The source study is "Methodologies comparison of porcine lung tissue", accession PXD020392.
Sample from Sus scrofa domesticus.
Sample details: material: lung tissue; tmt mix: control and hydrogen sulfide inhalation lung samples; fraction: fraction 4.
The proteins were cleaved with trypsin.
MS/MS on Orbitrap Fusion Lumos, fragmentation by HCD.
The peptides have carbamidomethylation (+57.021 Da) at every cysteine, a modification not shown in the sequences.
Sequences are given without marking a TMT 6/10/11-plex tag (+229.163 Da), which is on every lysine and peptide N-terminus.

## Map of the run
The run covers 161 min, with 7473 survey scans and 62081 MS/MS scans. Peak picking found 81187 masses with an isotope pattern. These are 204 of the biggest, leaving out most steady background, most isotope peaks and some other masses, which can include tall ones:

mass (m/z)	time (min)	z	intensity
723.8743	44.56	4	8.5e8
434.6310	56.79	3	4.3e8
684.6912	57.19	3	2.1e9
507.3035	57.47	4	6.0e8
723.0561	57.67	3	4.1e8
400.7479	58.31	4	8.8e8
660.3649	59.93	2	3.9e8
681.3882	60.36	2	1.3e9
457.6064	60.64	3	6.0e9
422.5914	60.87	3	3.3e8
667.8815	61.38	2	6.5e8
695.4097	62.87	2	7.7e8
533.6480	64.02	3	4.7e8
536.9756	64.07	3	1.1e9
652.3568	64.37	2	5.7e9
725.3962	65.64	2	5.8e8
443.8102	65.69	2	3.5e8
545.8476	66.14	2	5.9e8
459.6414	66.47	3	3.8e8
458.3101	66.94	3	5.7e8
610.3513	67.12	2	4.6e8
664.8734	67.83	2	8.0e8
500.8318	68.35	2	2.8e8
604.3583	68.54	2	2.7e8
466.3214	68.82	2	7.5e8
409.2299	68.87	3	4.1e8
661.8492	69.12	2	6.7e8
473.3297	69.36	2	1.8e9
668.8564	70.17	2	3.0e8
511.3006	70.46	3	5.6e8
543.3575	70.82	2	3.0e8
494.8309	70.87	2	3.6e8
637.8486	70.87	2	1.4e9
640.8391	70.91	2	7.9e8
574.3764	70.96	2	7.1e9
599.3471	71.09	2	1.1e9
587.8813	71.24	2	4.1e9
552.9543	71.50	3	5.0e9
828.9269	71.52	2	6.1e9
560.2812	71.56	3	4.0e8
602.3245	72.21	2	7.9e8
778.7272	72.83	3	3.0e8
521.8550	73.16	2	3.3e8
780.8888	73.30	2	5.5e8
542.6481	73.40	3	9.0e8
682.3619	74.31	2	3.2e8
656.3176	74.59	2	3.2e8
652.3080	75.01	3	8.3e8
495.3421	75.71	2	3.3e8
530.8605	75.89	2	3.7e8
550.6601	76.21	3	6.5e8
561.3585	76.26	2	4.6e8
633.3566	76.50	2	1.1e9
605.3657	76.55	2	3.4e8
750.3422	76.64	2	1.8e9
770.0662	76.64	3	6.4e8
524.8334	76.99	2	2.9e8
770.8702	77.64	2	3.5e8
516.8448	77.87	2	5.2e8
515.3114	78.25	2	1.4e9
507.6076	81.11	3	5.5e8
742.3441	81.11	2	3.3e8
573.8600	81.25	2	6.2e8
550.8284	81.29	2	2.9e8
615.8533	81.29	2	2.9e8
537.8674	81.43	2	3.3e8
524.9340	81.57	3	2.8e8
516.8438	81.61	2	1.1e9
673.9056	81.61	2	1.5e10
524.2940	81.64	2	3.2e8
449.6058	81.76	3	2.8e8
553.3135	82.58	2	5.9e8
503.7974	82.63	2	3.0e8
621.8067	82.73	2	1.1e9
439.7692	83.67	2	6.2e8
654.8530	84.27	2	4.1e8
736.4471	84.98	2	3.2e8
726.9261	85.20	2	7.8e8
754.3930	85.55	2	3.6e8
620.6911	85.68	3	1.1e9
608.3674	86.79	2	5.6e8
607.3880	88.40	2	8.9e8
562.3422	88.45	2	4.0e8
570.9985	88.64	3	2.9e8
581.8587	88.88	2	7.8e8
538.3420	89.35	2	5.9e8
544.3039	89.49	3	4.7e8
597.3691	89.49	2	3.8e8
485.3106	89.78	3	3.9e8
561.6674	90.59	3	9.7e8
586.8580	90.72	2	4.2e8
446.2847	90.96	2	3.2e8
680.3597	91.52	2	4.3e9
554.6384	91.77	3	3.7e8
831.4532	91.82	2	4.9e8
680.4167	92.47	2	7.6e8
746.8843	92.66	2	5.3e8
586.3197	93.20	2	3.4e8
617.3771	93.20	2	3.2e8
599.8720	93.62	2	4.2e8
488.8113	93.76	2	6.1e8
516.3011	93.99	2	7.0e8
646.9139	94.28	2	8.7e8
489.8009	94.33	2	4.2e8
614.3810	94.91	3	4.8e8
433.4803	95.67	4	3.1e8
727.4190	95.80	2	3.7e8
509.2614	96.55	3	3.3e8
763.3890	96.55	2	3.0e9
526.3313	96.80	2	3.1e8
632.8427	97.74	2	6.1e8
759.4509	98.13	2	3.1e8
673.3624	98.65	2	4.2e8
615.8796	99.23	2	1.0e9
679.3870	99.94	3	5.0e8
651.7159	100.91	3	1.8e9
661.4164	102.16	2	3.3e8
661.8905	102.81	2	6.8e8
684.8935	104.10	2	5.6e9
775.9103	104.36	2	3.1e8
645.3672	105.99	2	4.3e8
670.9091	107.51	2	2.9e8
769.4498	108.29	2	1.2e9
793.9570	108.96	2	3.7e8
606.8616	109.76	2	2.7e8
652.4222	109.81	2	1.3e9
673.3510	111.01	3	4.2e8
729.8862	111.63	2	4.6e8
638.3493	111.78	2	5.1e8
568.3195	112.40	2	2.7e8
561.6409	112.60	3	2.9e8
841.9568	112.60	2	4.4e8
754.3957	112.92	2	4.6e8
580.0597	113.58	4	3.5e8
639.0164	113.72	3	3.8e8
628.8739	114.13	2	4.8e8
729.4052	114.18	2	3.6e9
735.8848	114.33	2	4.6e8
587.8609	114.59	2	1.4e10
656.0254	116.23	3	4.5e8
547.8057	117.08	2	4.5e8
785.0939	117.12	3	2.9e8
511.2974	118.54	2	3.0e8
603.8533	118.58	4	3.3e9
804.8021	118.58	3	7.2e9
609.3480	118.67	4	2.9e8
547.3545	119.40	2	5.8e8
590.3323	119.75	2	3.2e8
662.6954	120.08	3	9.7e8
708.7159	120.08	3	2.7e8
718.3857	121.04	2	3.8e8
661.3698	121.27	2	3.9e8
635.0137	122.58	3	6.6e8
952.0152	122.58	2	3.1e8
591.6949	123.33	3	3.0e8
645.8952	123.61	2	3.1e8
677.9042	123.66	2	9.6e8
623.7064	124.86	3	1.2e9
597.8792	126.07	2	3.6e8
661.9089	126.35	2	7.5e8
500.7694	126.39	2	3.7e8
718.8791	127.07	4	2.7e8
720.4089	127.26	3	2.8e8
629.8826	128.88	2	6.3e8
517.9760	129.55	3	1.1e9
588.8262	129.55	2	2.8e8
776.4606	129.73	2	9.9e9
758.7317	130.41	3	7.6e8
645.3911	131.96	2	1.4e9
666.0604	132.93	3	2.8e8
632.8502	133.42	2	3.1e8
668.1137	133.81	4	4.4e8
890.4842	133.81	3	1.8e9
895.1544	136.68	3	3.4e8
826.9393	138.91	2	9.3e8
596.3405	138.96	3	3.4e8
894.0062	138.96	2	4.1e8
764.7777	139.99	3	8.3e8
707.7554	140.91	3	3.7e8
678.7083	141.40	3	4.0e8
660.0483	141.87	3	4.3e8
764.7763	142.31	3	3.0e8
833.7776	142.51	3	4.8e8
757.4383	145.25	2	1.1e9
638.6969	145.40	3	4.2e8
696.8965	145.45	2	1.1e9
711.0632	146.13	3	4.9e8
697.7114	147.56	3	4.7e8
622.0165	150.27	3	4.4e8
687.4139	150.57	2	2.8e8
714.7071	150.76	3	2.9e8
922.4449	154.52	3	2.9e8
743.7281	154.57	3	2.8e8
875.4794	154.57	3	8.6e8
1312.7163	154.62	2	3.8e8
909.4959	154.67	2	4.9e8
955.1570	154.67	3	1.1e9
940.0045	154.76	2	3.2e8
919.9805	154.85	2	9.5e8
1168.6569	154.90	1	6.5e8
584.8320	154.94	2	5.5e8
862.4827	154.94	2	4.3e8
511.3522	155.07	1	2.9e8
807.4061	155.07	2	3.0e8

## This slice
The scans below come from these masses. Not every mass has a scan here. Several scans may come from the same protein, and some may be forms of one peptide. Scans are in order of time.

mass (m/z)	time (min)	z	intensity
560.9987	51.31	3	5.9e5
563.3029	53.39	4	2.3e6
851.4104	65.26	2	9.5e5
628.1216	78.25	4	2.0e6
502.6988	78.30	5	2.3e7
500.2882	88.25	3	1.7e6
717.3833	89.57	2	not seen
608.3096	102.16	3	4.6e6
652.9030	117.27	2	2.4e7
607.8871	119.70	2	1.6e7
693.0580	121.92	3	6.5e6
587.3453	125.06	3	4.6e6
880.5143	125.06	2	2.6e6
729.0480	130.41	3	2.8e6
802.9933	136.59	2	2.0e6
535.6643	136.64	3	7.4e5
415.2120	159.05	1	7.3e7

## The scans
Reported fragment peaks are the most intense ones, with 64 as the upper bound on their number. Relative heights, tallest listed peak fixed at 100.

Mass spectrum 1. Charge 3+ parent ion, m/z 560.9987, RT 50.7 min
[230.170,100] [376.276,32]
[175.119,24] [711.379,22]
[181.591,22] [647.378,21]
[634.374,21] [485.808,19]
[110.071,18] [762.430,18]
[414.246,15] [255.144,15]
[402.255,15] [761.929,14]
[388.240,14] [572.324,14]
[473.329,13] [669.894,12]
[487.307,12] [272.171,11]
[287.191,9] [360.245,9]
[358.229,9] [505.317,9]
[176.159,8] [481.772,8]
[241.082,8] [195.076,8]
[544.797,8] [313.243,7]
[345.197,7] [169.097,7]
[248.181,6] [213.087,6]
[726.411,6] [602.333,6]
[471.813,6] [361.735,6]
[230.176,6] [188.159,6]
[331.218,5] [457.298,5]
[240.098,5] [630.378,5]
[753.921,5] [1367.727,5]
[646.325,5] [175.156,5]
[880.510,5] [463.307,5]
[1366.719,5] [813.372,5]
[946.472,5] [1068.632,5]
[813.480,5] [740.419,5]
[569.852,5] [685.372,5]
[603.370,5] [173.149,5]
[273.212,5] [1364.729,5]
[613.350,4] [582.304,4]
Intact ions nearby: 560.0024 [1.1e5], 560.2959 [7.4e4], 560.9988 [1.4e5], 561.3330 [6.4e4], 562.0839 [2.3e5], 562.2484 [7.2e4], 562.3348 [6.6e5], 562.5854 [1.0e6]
Ranking:
  GTPQKPAEAAPR [0.99]
Matched peaks: 175.119 = y1; 272.171 = y2; 414.246 = y4; 711.379 = y7; 1068.632 = y8; 647.378 = y10(2+); 287.191 = b1; 388.240 = b2; 613.350 = b4; 485.808 = b5(2+); 569.852 = b7(2+); 634.374 = b8(2+); 669.894 = b9(2+); 255.144 = y2-NH3; 360.245 = a2; 457.298 = a3; 880.510 = PQKPAE internal; 230.170 = cleaved tag

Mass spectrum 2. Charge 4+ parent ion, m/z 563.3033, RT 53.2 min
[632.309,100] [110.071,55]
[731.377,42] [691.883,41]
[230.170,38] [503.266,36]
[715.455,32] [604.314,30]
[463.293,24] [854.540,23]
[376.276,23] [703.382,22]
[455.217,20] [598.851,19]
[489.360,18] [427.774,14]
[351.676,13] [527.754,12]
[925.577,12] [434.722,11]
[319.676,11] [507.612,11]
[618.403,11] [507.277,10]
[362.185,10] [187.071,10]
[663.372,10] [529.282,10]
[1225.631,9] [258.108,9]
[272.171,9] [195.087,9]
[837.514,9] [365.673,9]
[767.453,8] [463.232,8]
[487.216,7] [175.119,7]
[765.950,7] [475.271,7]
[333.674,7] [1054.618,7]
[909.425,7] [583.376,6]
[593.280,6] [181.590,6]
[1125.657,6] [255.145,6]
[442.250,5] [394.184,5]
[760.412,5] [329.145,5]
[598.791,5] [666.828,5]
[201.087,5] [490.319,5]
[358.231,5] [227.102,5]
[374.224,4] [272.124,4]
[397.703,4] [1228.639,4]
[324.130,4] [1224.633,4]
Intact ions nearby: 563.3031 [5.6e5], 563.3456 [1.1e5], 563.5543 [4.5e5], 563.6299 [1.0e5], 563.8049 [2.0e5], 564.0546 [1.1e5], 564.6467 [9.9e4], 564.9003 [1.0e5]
Ranking:
  SGEEVHGEAAEAPQKPR [0.99]
Matched peaks: 175.119 = y1; 272.171 = y2; 854.540 = y5; 427.774 = y5(2+); 925.577 = y6; 463.293 = y6(2+); 1054.618 = y7; 1125.657 = y8; 598.851 = y9(2+); 663.372 = y10(2+); 691.883 = y11(2+); 760.412 = y12(2+); 507.277 = y12(3+); 374.224 = b2; 503.266 = b3; 632.309 = b4; 731.377 = b5; 434.722 = b6(2+); 463.232 = b7(2+); 527.754 = b8(2+); 598.791 = b10(2+); 255.145 = y2-NH3; 837.514 = y5-NH3; 475.271 = a3; 604.314 = a4; 703.382 = a5; 187.071 = GE internal; 195.087 = HG internal; 201.087 = EA internal; 258.108 = GEA internal; 272.124 = EAA internal; 324.130 = HGE internal; 329.145 = GEAA internal; 583.376 = PQK internal; 110.071 = immonium H; 230.170 = cleaved tag; 507.612 = y12(3+) isotope

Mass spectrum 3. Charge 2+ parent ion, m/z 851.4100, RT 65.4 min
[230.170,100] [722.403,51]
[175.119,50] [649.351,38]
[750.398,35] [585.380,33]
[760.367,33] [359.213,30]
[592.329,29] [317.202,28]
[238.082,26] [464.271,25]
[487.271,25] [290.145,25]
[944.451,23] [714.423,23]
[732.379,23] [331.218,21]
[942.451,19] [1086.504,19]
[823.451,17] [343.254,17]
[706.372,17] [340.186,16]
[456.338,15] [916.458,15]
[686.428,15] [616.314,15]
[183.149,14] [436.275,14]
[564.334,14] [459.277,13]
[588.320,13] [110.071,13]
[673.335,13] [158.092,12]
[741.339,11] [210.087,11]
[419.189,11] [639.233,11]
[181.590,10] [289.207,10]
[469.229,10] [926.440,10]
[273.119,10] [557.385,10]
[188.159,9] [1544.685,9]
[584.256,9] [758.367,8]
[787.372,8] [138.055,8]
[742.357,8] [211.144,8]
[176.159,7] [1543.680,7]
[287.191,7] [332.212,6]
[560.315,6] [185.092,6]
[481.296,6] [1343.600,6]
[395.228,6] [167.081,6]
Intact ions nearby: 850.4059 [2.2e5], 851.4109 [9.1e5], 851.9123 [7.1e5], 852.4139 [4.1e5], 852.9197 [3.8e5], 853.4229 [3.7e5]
Ranking:
  EQEGSPSPLEEDR [0.99]
Matched peaks: 175.119 = y1; 290.145 = y2; 419.189 = y3; 758.367 = y6; 942.451 = y8; 1086.504 = y10; 1343.600 = y12; 359.213 = b1; 487.271 = b2; 616.314 = b3; 673.335 = b4; 760.367 = b5; 944.451 = b7; 158.092 = y1-NH3; 273.119 = y2-NH3; 741.339 = y6-NH3; 742.357 = b5-H2O; 926.440 = b7-H2O; 331.218 = a1; 459.277 = a2; 588.320 = a3; 916.458 = a7; 340.186 = PLE internal; 395.228 = PSPL internal; 469.229 = PLEE internal; 584.256 = PLEED internal; 230.170 = cleaved tag

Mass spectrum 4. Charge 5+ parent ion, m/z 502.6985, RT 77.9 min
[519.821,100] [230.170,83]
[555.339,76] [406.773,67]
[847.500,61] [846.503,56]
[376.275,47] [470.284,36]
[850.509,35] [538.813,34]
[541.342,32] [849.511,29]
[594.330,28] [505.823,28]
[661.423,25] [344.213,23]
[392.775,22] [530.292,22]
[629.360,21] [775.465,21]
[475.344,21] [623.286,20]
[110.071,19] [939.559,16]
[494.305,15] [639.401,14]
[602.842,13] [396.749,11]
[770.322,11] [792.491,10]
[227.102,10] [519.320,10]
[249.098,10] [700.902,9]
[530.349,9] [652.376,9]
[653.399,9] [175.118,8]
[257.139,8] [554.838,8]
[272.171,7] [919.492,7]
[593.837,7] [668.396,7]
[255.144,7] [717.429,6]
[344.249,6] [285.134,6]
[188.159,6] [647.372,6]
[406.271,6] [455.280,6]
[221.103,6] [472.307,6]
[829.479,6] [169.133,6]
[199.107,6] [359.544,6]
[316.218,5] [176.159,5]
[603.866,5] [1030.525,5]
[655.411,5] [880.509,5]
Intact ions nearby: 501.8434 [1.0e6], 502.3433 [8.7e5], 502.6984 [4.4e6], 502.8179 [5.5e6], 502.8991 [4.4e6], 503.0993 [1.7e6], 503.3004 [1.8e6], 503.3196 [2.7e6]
Ranking:
  PQKPEAPVQHFYKPR [0.99]
Matched peaks: 175.118 = y1; 272.171 = y2; 792.491 = y4; 396.749 = y4(2+); 939.559 = y5; 470.284 = y5(2+); 538.813 = y6(2+); 359.544 = y6(3+); 602.842 = y7(2+); 652.376 = y8(2+); 700.902 = y9(2+); 455.280 = b2; 406.773 = b3(2+); 519.821 = b5(2+); 555.339 = b6(2+); 603.866 = b7(2+); 653.399 = b8(2+); 717.429 = b9(2+); 255.144 = y2-NH3; 775.465 = y4-NH3; 594.330 = y7-NH3(2+); 199.107 = PE-CO internal; 227.102 = PE internal; 257.139 = HF-CO internal; 285.134 = HF internal; 668.396 = FYK internal; 110.071 = immonium H; 230.170 = cleaved tag

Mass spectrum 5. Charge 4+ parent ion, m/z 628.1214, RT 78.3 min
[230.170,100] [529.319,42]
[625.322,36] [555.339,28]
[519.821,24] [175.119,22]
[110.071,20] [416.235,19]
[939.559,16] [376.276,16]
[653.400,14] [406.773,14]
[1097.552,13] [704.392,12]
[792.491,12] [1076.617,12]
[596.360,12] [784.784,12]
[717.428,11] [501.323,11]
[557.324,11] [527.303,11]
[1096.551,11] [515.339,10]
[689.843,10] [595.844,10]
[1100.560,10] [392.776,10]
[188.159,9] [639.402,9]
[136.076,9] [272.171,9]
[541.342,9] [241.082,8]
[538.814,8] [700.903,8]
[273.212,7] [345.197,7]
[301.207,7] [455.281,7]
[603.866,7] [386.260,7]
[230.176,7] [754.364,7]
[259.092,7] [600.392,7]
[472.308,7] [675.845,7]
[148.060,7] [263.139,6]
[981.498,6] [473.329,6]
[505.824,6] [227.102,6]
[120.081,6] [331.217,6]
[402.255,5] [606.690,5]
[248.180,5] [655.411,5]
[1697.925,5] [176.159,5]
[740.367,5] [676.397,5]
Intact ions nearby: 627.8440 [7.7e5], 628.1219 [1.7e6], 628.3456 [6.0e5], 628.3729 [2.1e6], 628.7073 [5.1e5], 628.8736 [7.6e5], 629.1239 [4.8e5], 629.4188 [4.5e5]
The same neutral mass as scan 4, at another charge and at about the same time. The peaks in common include scan 4's b8(2+), b9(2+), y1, y2, y4, y5, y6(2+) and y9(2+).
Ranking:
  PQKPEAPVQHFYKPR [0.99]
Matched peaks: 175.119 = y1; 272.171 = y2; 792.491 = y4; 939.559 = y5; 1076.617 = y6; 538.814 = y6(2+); 700.903 = y9(2+); 1697.925 = y12; 455.281 = b2; 406.773 = b3(2+); 519.821 = b5(2+); 555.339 = b6(2+); 603.866 = b7(2+); 653.400 = b8(2+); 717.428 = b9(2+); 110.071 = immonium H; 120.081 = immonium F; 136.076 = immonium Y; 230.170 = cleaved tag

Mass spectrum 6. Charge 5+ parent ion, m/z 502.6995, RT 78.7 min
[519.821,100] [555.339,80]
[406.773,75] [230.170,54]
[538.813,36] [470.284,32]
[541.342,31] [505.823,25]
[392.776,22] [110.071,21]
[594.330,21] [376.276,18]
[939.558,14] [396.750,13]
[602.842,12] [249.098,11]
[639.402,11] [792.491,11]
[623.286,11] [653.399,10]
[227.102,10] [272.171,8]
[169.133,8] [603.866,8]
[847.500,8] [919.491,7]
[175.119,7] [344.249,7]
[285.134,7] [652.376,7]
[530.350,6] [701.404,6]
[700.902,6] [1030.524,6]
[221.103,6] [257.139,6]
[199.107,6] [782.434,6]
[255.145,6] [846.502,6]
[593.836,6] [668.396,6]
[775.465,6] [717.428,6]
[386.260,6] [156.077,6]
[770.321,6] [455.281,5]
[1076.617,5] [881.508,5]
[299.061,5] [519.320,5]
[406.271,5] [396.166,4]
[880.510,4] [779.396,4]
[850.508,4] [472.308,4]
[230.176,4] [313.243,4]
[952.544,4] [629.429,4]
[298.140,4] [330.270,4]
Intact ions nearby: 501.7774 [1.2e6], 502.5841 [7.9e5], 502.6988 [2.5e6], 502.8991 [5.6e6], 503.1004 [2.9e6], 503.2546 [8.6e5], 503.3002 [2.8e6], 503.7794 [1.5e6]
Same neutral mass as scan 5, in a different charge state and at about the same time. Shared peaks include that scan's b9(2+), y1, y2, y4, y5, y6, y6(2+) and y9(2+).
Ranking:
  PQKPEAPVQHFYKPR [0.99]
Matched peaks: 175.119 = y1; 272.171 = y2; 629.429 = y3; 792.491 = y4; 396.750 = y4(2+); 939.558 = y5; 470.284 = y5(2+); 1076.617 = y6; 538.813 = y6(2+); 602.842 = y7(2+); 652.376 = y8(2+); 700.902 = y9(2+); 455.281 = b2; 406.773 = b3(2+); 519.821 = b5(2+); 555.339 = b6(2+); 603.866 = b7(2+); 653.399 = b8(2+); 717.428 = b9(2+); 255.145 = y2-NH3; 775.465 = y4-NH3; 594.330 = y7-NH3(2+); 199.107 = PE-CO internal; 227.102 = PE internal; 257.139 = HF-CO internal; 285.134 = HF internal; 298.140 = PEA internal; 668.396 = FYK internal; 110.071 = immonium H; 230.170 = cleaved tag; 701.404 = y9(2+) isotope

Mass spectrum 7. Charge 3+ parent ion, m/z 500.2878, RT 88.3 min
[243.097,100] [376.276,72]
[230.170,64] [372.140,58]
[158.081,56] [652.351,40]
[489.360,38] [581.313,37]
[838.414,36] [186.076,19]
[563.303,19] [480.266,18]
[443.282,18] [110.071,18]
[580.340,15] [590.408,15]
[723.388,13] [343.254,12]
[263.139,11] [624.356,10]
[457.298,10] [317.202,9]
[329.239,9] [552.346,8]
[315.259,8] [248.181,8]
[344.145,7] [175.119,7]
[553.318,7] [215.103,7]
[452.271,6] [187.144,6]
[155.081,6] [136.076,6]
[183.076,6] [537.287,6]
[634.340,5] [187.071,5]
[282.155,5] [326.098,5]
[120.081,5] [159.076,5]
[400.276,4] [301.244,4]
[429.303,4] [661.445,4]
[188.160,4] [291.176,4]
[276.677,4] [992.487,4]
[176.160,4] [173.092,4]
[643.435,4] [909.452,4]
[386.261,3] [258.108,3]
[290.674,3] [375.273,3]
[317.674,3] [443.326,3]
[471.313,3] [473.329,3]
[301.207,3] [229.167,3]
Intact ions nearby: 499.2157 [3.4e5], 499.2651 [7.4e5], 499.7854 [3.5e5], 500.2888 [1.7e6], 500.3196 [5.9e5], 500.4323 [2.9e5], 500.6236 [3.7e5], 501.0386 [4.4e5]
Ranking:
  SYTAADATLK [0.99]
Matched peaks: 376.276 = y1; 489.360 = y2; 590.408 = y3; 661.445 = y4; 317.202 = b1; 480.266 = b2; 581.313 = b3; 652.351 = b4; 723.388 = b5; 838.414 = b6; 909.452 = b7; 643.435 = y4-H2O; 563.303 = b3-H2O; 634.340 = b4-H2O; 992.487 = b8-H2O; 452.271 = a2; 553.318 = a3; 624.356 = a4; 258.108 = AAD internal; 136.076 = immonium Y; 230.170 = cleaved tag

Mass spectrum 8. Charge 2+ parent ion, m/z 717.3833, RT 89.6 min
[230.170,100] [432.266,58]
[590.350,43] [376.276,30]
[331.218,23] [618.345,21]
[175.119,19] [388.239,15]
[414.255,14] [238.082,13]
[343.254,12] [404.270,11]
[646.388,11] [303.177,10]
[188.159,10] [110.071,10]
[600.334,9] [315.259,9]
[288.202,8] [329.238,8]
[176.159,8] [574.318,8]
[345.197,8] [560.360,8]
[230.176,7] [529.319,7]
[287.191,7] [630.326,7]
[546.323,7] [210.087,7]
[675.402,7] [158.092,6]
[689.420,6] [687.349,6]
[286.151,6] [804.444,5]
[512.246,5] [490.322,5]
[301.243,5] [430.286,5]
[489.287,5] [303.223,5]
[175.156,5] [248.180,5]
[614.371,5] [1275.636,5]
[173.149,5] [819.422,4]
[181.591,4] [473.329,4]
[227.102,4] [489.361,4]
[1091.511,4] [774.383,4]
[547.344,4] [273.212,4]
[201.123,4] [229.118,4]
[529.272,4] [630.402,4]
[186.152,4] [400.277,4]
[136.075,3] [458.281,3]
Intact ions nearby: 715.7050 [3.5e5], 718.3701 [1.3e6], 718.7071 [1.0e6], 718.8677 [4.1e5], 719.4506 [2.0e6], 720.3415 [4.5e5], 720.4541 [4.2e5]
Ranking:
  LFGQETPEQR [0.99]
Matched peaks: 175.119 = y1; 303.177 = y2; 529.272 = y4; 630.326 = y5; 1091.511 = y9; 343.254 = b1; 490.322 = b2; 547.344 = b3; 675.402 = b4; 804.444 = b5; 158.092 = y1-NH3; 286.151 = y2-NH3; 512.246 = y4-NH3; 315.259 = a1; 230.170 = cleaved tag

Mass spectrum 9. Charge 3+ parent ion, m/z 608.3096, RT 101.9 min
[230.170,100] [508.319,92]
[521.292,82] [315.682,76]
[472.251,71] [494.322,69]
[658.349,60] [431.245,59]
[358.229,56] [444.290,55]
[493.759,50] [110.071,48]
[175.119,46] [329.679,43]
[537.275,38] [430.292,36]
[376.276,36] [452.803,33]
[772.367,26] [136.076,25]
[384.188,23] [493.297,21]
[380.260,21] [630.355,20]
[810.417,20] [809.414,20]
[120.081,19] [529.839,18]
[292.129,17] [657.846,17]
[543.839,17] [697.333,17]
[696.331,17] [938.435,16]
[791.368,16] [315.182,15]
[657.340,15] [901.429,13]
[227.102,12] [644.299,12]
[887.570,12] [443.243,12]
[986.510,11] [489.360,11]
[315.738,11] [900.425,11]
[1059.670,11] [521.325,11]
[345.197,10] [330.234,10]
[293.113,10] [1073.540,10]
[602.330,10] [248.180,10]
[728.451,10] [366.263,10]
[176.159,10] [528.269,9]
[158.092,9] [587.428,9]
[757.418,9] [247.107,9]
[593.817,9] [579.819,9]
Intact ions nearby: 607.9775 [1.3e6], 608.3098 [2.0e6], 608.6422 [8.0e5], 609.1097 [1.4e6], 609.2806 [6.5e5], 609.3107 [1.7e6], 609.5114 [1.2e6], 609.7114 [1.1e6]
Ranking:
  QYHVQFFGDAPER [0.99]
Matched peaks: 175.119 = y1; 472.251 = y4; 644.299 = y6; 791.368 = y7; 938.435 = y8; 358.229 = b1; 521.292 = b2; 658.349 = b3; 329.679 = b3(2+); 757.418 = b4; 443.243 = b5(2+); 158.092 = y1-NH3; 384.188 = y3-NH3; 330.234 = a1; 493.297 = a2; 630.355 = a3; 110.071 = immonium H; 120.081 = immonium F; 136.076 = immonium Y; 230.170 = cleaved tag
Looks chimeric with: SNPEDQILYQTER/3 at m/z 607.98, with 431.245 = b2; 657.340 = b4; 696.331 = y5; 772.367 = b5; 809.414 = y6; 900.425 = b6

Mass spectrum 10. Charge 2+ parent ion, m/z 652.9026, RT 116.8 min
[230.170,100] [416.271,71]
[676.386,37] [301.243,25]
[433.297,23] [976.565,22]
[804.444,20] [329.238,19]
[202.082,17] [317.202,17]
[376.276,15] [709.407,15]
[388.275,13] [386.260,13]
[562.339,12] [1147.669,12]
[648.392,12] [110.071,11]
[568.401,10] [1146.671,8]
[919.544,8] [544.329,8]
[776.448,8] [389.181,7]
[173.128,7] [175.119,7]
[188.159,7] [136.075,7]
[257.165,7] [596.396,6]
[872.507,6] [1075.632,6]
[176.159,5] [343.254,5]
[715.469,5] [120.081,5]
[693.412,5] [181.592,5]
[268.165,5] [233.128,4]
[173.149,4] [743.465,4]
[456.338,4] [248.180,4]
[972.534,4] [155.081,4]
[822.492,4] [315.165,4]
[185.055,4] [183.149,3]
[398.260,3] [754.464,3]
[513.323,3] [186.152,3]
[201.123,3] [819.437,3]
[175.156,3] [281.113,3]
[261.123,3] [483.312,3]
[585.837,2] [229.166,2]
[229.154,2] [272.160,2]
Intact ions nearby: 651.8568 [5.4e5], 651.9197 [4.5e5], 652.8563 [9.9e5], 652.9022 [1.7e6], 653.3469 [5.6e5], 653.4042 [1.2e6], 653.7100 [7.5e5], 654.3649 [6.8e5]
Ranking:
  VGPLFEGK [0.99]
Matched peaks: 376.276 = y1; 433.297 = y2; 562.339 = y3; 709.407 = y4; 822.492 = y5; 919.544 = y6; 976.565 = y7; 329.238 = b1; 386.260 = b2; 483.312 = b3; 596.396 = b4; 743.465 = b5; 872.507 = b6; 416.271 = y2-NH3; 544.329 = y3-H2O; 301.243 = a1; 568.401 = a4; 715.469 = a5; 268.165 = GPL internal; 120.081 = immonium F; 230.170 = cleaved tag

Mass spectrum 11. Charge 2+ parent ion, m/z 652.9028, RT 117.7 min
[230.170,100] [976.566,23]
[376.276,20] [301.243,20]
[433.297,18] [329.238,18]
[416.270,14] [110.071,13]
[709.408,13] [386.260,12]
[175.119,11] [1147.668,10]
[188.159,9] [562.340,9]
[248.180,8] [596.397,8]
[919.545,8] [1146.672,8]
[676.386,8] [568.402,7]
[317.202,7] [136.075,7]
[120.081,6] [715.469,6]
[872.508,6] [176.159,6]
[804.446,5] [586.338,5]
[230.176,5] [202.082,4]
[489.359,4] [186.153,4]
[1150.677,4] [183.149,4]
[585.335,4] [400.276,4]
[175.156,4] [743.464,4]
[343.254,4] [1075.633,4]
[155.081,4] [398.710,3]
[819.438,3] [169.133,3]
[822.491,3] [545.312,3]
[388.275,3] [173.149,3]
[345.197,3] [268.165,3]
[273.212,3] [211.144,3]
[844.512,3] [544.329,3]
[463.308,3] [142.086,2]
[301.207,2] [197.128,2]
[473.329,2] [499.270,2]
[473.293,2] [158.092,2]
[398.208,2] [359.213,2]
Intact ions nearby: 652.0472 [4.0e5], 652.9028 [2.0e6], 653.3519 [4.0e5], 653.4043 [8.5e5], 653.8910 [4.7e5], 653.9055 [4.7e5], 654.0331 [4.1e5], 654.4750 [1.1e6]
The same precursor as scan 10. Recurring here: that scan's b6, y1, y2, y3, y4, y5, y6 and y7.
Ranking:
  VGPLFEGK [0.99]
Matched peaks: 376.276 = y1; 433.297 = y2; 562.340 = y3; 709.408 = y4; 822.491 = y5; 919.545 = y6; 976.566 = y7; 329.238 = b1; 386.260 = b2; 596.397 = b4; 743.464 = b5; 872.508 = b6; 416.270 = y2-NH3; 544.329 = y3-H2O; 545.312 = y3-NH3; 301.243 = a1; 568.402 = a4; 715.469 = a5; 844.512 = a6; 268.165 = GPL internal; 120.081 = immonium F; 230.170 = cleaved tag

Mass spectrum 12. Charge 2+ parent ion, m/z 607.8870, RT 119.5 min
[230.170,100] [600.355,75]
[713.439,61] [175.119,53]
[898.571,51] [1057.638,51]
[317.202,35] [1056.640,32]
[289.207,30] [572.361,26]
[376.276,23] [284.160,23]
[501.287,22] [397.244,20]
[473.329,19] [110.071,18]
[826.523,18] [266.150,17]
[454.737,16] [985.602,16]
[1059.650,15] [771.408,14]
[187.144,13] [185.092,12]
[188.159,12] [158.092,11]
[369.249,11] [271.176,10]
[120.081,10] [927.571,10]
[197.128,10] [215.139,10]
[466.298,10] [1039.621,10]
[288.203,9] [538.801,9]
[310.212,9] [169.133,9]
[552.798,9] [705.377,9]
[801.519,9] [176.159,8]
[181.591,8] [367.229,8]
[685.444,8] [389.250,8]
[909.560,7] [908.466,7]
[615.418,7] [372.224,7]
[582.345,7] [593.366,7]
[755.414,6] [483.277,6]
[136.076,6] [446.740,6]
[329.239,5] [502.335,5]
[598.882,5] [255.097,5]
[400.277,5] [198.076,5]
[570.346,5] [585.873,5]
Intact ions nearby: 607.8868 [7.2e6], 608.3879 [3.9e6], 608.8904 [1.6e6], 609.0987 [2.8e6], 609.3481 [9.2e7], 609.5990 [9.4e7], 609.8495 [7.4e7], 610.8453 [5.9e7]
Ranking:
  SPSVLLTLR [0.99]
Matched peaks: 175.119 = y1; 288.203 = y2; 389.250 = y3; 502.335 = y4; 615.418 = y5; 801.519 = y7; 898.571 = y8; 317.202 = b1; 501.287 = b3; 600.355 = b4; 713.439 = b5; 826.523 = b6; 927.571 = b7; 158.092 = y1-NH3; 271.176 = y2-NH3; 372.224 = y3-NH3; 483.277 = b3-H2O; 582.345 = b4-H2O; 909.560 = b7-H2O; 289.207 = a1; 572.361 = a4; 685.444 = a5; 598.882 = parent-H2O(2+); 185.092 = PS internal; 187.144 = LT-CO internal; 197.128 = LT-H2O internal; 215.139 = LT internal; 266.150 = PSV-H2O internal; 284.160 = PSV internal; 397.244 = PSVL internal; 230.170 = cleaved tag

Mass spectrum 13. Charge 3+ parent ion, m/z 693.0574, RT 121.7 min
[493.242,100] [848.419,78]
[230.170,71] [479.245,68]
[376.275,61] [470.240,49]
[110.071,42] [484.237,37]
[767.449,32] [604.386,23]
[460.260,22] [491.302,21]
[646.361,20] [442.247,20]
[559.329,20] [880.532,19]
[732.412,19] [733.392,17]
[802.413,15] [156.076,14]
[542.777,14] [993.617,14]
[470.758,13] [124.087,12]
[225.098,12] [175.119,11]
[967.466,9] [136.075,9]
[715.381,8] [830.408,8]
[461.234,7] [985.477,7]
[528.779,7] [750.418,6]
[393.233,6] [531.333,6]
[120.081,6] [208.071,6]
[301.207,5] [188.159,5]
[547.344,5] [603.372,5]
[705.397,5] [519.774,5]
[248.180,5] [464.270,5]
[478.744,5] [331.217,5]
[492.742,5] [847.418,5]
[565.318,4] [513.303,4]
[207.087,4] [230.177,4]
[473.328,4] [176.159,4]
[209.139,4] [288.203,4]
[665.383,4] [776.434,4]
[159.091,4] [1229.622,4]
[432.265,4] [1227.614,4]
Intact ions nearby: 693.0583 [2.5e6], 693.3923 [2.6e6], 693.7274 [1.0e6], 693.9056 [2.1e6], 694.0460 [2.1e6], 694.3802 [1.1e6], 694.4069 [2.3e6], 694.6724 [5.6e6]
Ranking:
  TEVSSN(deam)HVLIYLDK [0.99]
Matched peaks: 376.275 = y1; 491.302 = y2; 604.386 = y3; 767.449 = y4; 880.532 = y5; 993.617 = y6; 331.217 = b1; 460.260 = b2; 559.329 = b3; 646.361 = b4; 733.392 = b5; 848.419 = b6; 985.477 = b7; 493.242 = b7(2+); 542.777 = b8(2+); 750.418 = y4-NH3; 442.247 = b2-H2O; 715.381 = b5-H2O; 830.408 = b6-H2O; 967.466 = b7-H2O; 484.237 = b7-H2O(2+); 432.265 = a2; 531.333 = a3; 705.397 = a5; 110.071 = immonium H; 136.075 = immonium Y; 230.170 = cleaved tag

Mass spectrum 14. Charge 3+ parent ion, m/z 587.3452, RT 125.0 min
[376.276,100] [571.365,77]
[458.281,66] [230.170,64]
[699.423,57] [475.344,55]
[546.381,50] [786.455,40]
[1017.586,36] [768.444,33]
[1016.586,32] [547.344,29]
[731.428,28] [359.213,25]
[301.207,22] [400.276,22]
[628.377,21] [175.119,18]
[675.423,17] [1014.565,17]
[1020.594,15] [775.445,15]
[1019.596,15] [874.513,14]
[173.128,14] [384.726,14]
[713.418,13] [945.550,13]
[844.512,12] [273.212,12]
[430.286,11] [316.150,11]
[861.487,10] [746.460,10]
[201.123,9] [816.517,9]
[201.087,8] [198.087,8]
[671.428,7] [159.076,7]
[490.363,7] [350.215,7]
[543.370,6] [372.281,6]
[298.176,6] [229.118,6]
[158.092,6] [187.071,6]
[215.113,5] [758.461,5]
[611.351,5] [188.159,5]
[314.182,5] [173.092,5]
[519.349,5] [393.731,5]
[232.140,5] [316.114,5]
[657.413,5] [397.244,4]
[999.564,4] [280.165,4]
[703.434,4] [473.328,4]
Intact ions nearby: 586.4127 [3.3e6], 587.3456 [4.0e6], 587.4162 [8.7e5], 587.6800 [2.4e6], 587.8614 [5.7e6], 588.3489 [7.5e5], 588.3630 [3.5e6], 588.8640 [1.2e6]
Ranking:
  EVLQSLDAEAVK [0.99]
Matched peaks: 376.276 = y1; 475.344 = y2; 546.381 = y3; 675.423 = y4; 746.460 = y5; 861.487 = y6; 359.213 = b1; 458.281 = b2; 571.365 = b3; 699.423 = b4; 786.455 = b5; 1014.565 = b7; 657.413 = y4-H2O; 768.444 = b5-H2O; 430.286 = a2; 543.370 = a3; 671.428 = a4; 758.461 = a5; 159.076 = DA-CO internal; 173.092 = AE-CO internal; 173.128 = SL-CO internal; 187.071 = DA internal; 201.087 = AE internal; 201.123 = SL internal; 229.118 = LD internal; 316.114 = DAE internal; 316.150 = SLD internal; 230.170 = cleaved tag

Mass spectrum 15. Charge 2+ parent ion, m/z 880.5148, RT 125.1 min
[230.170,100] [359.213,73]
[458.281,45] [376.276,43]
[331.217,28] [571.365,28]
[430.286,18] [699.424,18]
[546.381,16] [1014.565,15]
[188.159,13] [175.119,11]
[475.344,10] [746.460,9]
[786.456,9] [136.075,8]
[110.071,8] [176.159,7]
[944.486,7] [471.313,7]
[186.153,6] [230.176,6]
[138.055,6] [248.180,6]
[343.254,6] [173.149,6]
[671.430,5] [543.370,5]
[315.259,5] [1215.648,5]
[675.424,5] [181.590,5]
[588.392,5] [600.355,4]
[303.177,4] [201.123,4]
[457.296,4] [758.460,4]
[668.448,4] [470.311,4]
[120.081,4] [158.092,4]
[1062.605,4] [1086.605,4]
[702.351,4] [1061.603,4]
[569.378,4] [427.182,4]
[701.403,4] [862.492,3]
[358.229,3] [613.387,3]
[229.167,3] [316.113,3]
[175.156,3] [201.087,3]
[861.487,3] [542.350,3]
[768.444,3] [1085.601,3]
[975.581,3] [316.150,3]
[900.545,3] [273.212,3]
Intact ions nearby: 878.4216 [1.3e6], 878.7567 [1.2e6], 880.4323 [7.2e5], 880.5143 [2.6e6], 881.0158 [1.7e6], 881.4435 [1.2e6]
Same neutral mass as scan 14, in a different charge state and at about the same time. Recurring here: that scan's b5, b7, y1, y2, y3, y4, y5 and y6.
Ranking:
  EVLQSLDAEAVK [0.99]
Matched peaks: 376.276 = y1; 475.344 = y2; 546.381 = y3; 675.424 = y4; 746.460 = y5; 861.487 = y6; 1061.603 = y8; 359.213 = b1; 458.281 = b2; 571.365 = b3; 699.424 = b4; 786.456 = b5; 1014.565 = b7; 1085.601 = b8; 768.444 = b5-H2O; 331.217 = a1; 430.286 = a2; 543.370 = a3; 671.430 = a4; 758.460 = a5; 201.087 = AE internal; 201.123 = SL internal; 316.113 = DAE internal; 316.150 = SLD internal; 230.170 = cleaved tag; 862.492 = y6 isotope; 1062.605 = y8 isotope; 1086.605 = b8 isotope
Looks chimeric with: IQETQDLDAGDYTCVAVNDAGR/3 at m/z 880.75, with 175.119 = y1; 303.177 = y3; 471.313 = b2; 600.355 = b3; 701.403 = b4; 702.351 = y7; 944.486 = b6

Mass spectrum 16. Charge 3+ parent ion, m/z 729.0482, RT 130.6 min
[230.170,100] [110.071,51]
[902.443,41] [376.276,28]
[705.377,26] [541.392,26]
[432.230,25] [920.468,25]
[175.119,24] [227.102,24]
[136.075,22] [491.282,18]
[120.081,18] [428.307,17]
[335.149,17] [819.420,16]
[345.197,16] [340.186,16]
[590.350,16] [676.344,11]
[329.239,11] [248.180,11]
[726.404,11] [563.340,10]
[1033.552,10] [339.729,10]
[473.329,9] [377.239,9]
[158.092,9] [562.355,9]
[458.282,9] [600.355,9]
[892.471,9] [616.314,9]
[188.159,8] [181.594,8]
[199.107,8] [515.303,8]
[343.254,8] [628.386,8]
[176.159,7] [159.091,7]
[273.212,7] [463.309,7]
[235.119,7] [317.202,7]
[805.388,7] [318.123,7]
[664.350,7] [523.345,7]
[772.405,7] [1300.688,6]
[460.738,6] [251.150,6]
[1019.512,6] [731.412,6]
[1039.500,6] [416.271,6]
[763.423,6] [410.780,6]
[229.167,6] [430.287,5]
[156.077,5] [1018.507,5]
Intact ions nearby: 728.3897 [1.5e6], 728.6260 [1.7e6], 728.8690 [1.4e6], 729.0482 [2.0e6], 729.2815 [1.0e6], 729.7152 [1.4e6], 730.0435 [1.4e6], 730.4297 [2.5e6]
Ranking:
  FNVN(deam)NTILHPEIVECR [0.95]
Matched peaks: 175.119 = y1; 335.149 = y2; 676.344 = y5; 805.388 = y6; 902.443 = y7; 1039.500 = y8; 377.239 = b1; 491.282 = b2; 590.350 = b3; 705.377 = b4; 819.420 = b5; 920.468 = b6; 1033.552 = b7; 158.092 = y1-NH3; 318.123 = y2-NH3; 562.355 = a3; 892.471 = a6; 340.186 = PEI internal; 110.071 = immonium H; 120.081 = immonium F; 230.170 = cleaved tag

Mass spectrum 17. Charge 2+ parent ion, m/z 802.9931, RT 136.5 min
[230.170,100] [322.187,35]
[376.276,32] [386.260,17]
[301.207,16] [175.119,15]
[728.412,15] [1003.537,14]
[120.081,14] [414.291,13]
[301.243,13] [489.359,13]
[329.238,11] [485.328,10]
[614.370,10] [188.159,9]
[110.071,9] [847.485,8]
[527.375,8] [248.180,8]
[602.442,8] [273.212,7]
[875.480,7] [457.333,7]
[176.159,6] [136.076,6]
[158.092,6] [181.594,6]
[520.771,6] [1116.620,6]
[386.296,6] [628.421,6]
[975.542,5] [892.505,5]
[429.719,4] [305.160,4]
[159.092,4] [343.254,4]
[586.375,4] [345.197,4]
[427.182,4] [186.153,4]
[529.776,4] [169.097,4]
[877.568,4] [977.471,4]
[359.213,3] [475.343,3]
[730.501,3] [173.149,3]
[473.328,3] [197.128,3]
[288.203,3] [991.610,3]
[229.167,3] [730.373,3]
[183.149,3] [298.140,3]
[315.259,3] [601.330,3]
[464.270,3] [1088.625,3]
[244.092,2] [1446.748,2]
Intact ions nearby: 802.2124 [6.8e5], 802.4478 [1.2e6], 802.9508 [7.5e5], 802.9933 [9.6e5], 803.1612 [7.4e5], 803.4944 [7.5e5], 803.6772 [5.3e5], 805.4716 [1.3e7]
Ranking:
  VGVENFQLLK [0.99]
Matched peaks: 376.276 = y1; 489.359 = y2; 602.442 = y3; 730.501 = y4; 877.568 = y5; 991.610 = y6; 329.238 = b1; 386.260 = b2; 485.328 = b3; 614.370 = b4; 728.412 = b5; 875.480 = b6; 1003.537 = b7; 1116.620 = b8; 301.243 = a1; 457.333 = a3; 586.375 = a4; 847.485 = a6; 975.542 = a7; 1088.625 = a8; 120.081 = immonium F; 230.170 = cleaved tag

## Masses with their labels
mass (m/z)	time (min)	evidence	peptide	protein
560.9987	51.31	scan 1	GTPQKPAEAAPR	Histone-lysine N-methyltransferase NSD2 (A0A480PGJ7)
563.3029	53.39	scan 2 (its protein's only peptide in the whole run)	SGEEVHGEAAEAPQKPR	EXD2 (rests on one peptide)
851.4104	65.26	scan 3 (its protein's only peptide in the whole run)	EQEGSPSPLEEDR	RAB11FIP1 (rests on one peptide)
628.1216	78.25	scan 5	PQKPEAPVQHFYKPR	A2M
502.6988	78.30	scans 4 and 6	PQKPEAPVQHFYKPR	A2M
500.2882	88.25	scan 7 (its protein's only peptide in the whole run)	SYTAADATLK	UBA6 (rests on one peptide)
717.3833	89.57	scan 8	LFGQETPEQR	SNX4
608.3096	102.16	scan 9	QYHVQFFGDAPER	Histone-lysine N-methyltransferase NSD2 (A0A480PGJ7)
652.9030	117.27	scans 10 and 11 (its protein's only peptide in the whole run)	VGPLFEGK	Ig-like domain-containing protein (A0A8D0QG21) (rests on one peptide)
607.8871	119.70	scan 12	SPSVLLTLR	PEPD
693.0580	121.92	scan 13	TEVSSN(deam)HVLIYLDK	A2M
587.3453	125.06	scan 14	EVLQSLDAEAVK	A2M
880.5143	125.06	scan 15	EVLQSLDAEAVK	A2M
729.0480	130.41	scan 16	FNVN(deam)NTILHPEIVECR	PEPD
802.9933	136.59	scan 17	VGVENFQLLK	RPS6KA4
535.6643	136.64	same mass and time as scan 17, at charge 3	VGVENFQLLK	RPS6KA4
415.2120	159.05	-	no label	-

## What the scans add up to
- Scans 1 and 9: 2 peptides of Histone-lysine N-methyltransferase NSD2 (A0A480PGJ7). These scans cover residues 241-253 and 394-405 of its 1338 residues.
- Scans 4, 5, 6, 13, 14 and 15: 3 peptides of Alpha-2-macroglobulin (A2M, A0A8D1JCS4). These scans cover residues 1218-1229, 1239-1253 and 1460-1473 of its 1526 residues.
- Scans 12 and 16: 2 peptides of Xaa-Pro dipeptidase (PEPD, A0A8D0NEP1). These scans cover residues 140-148 and 169-184 of its 542 residues.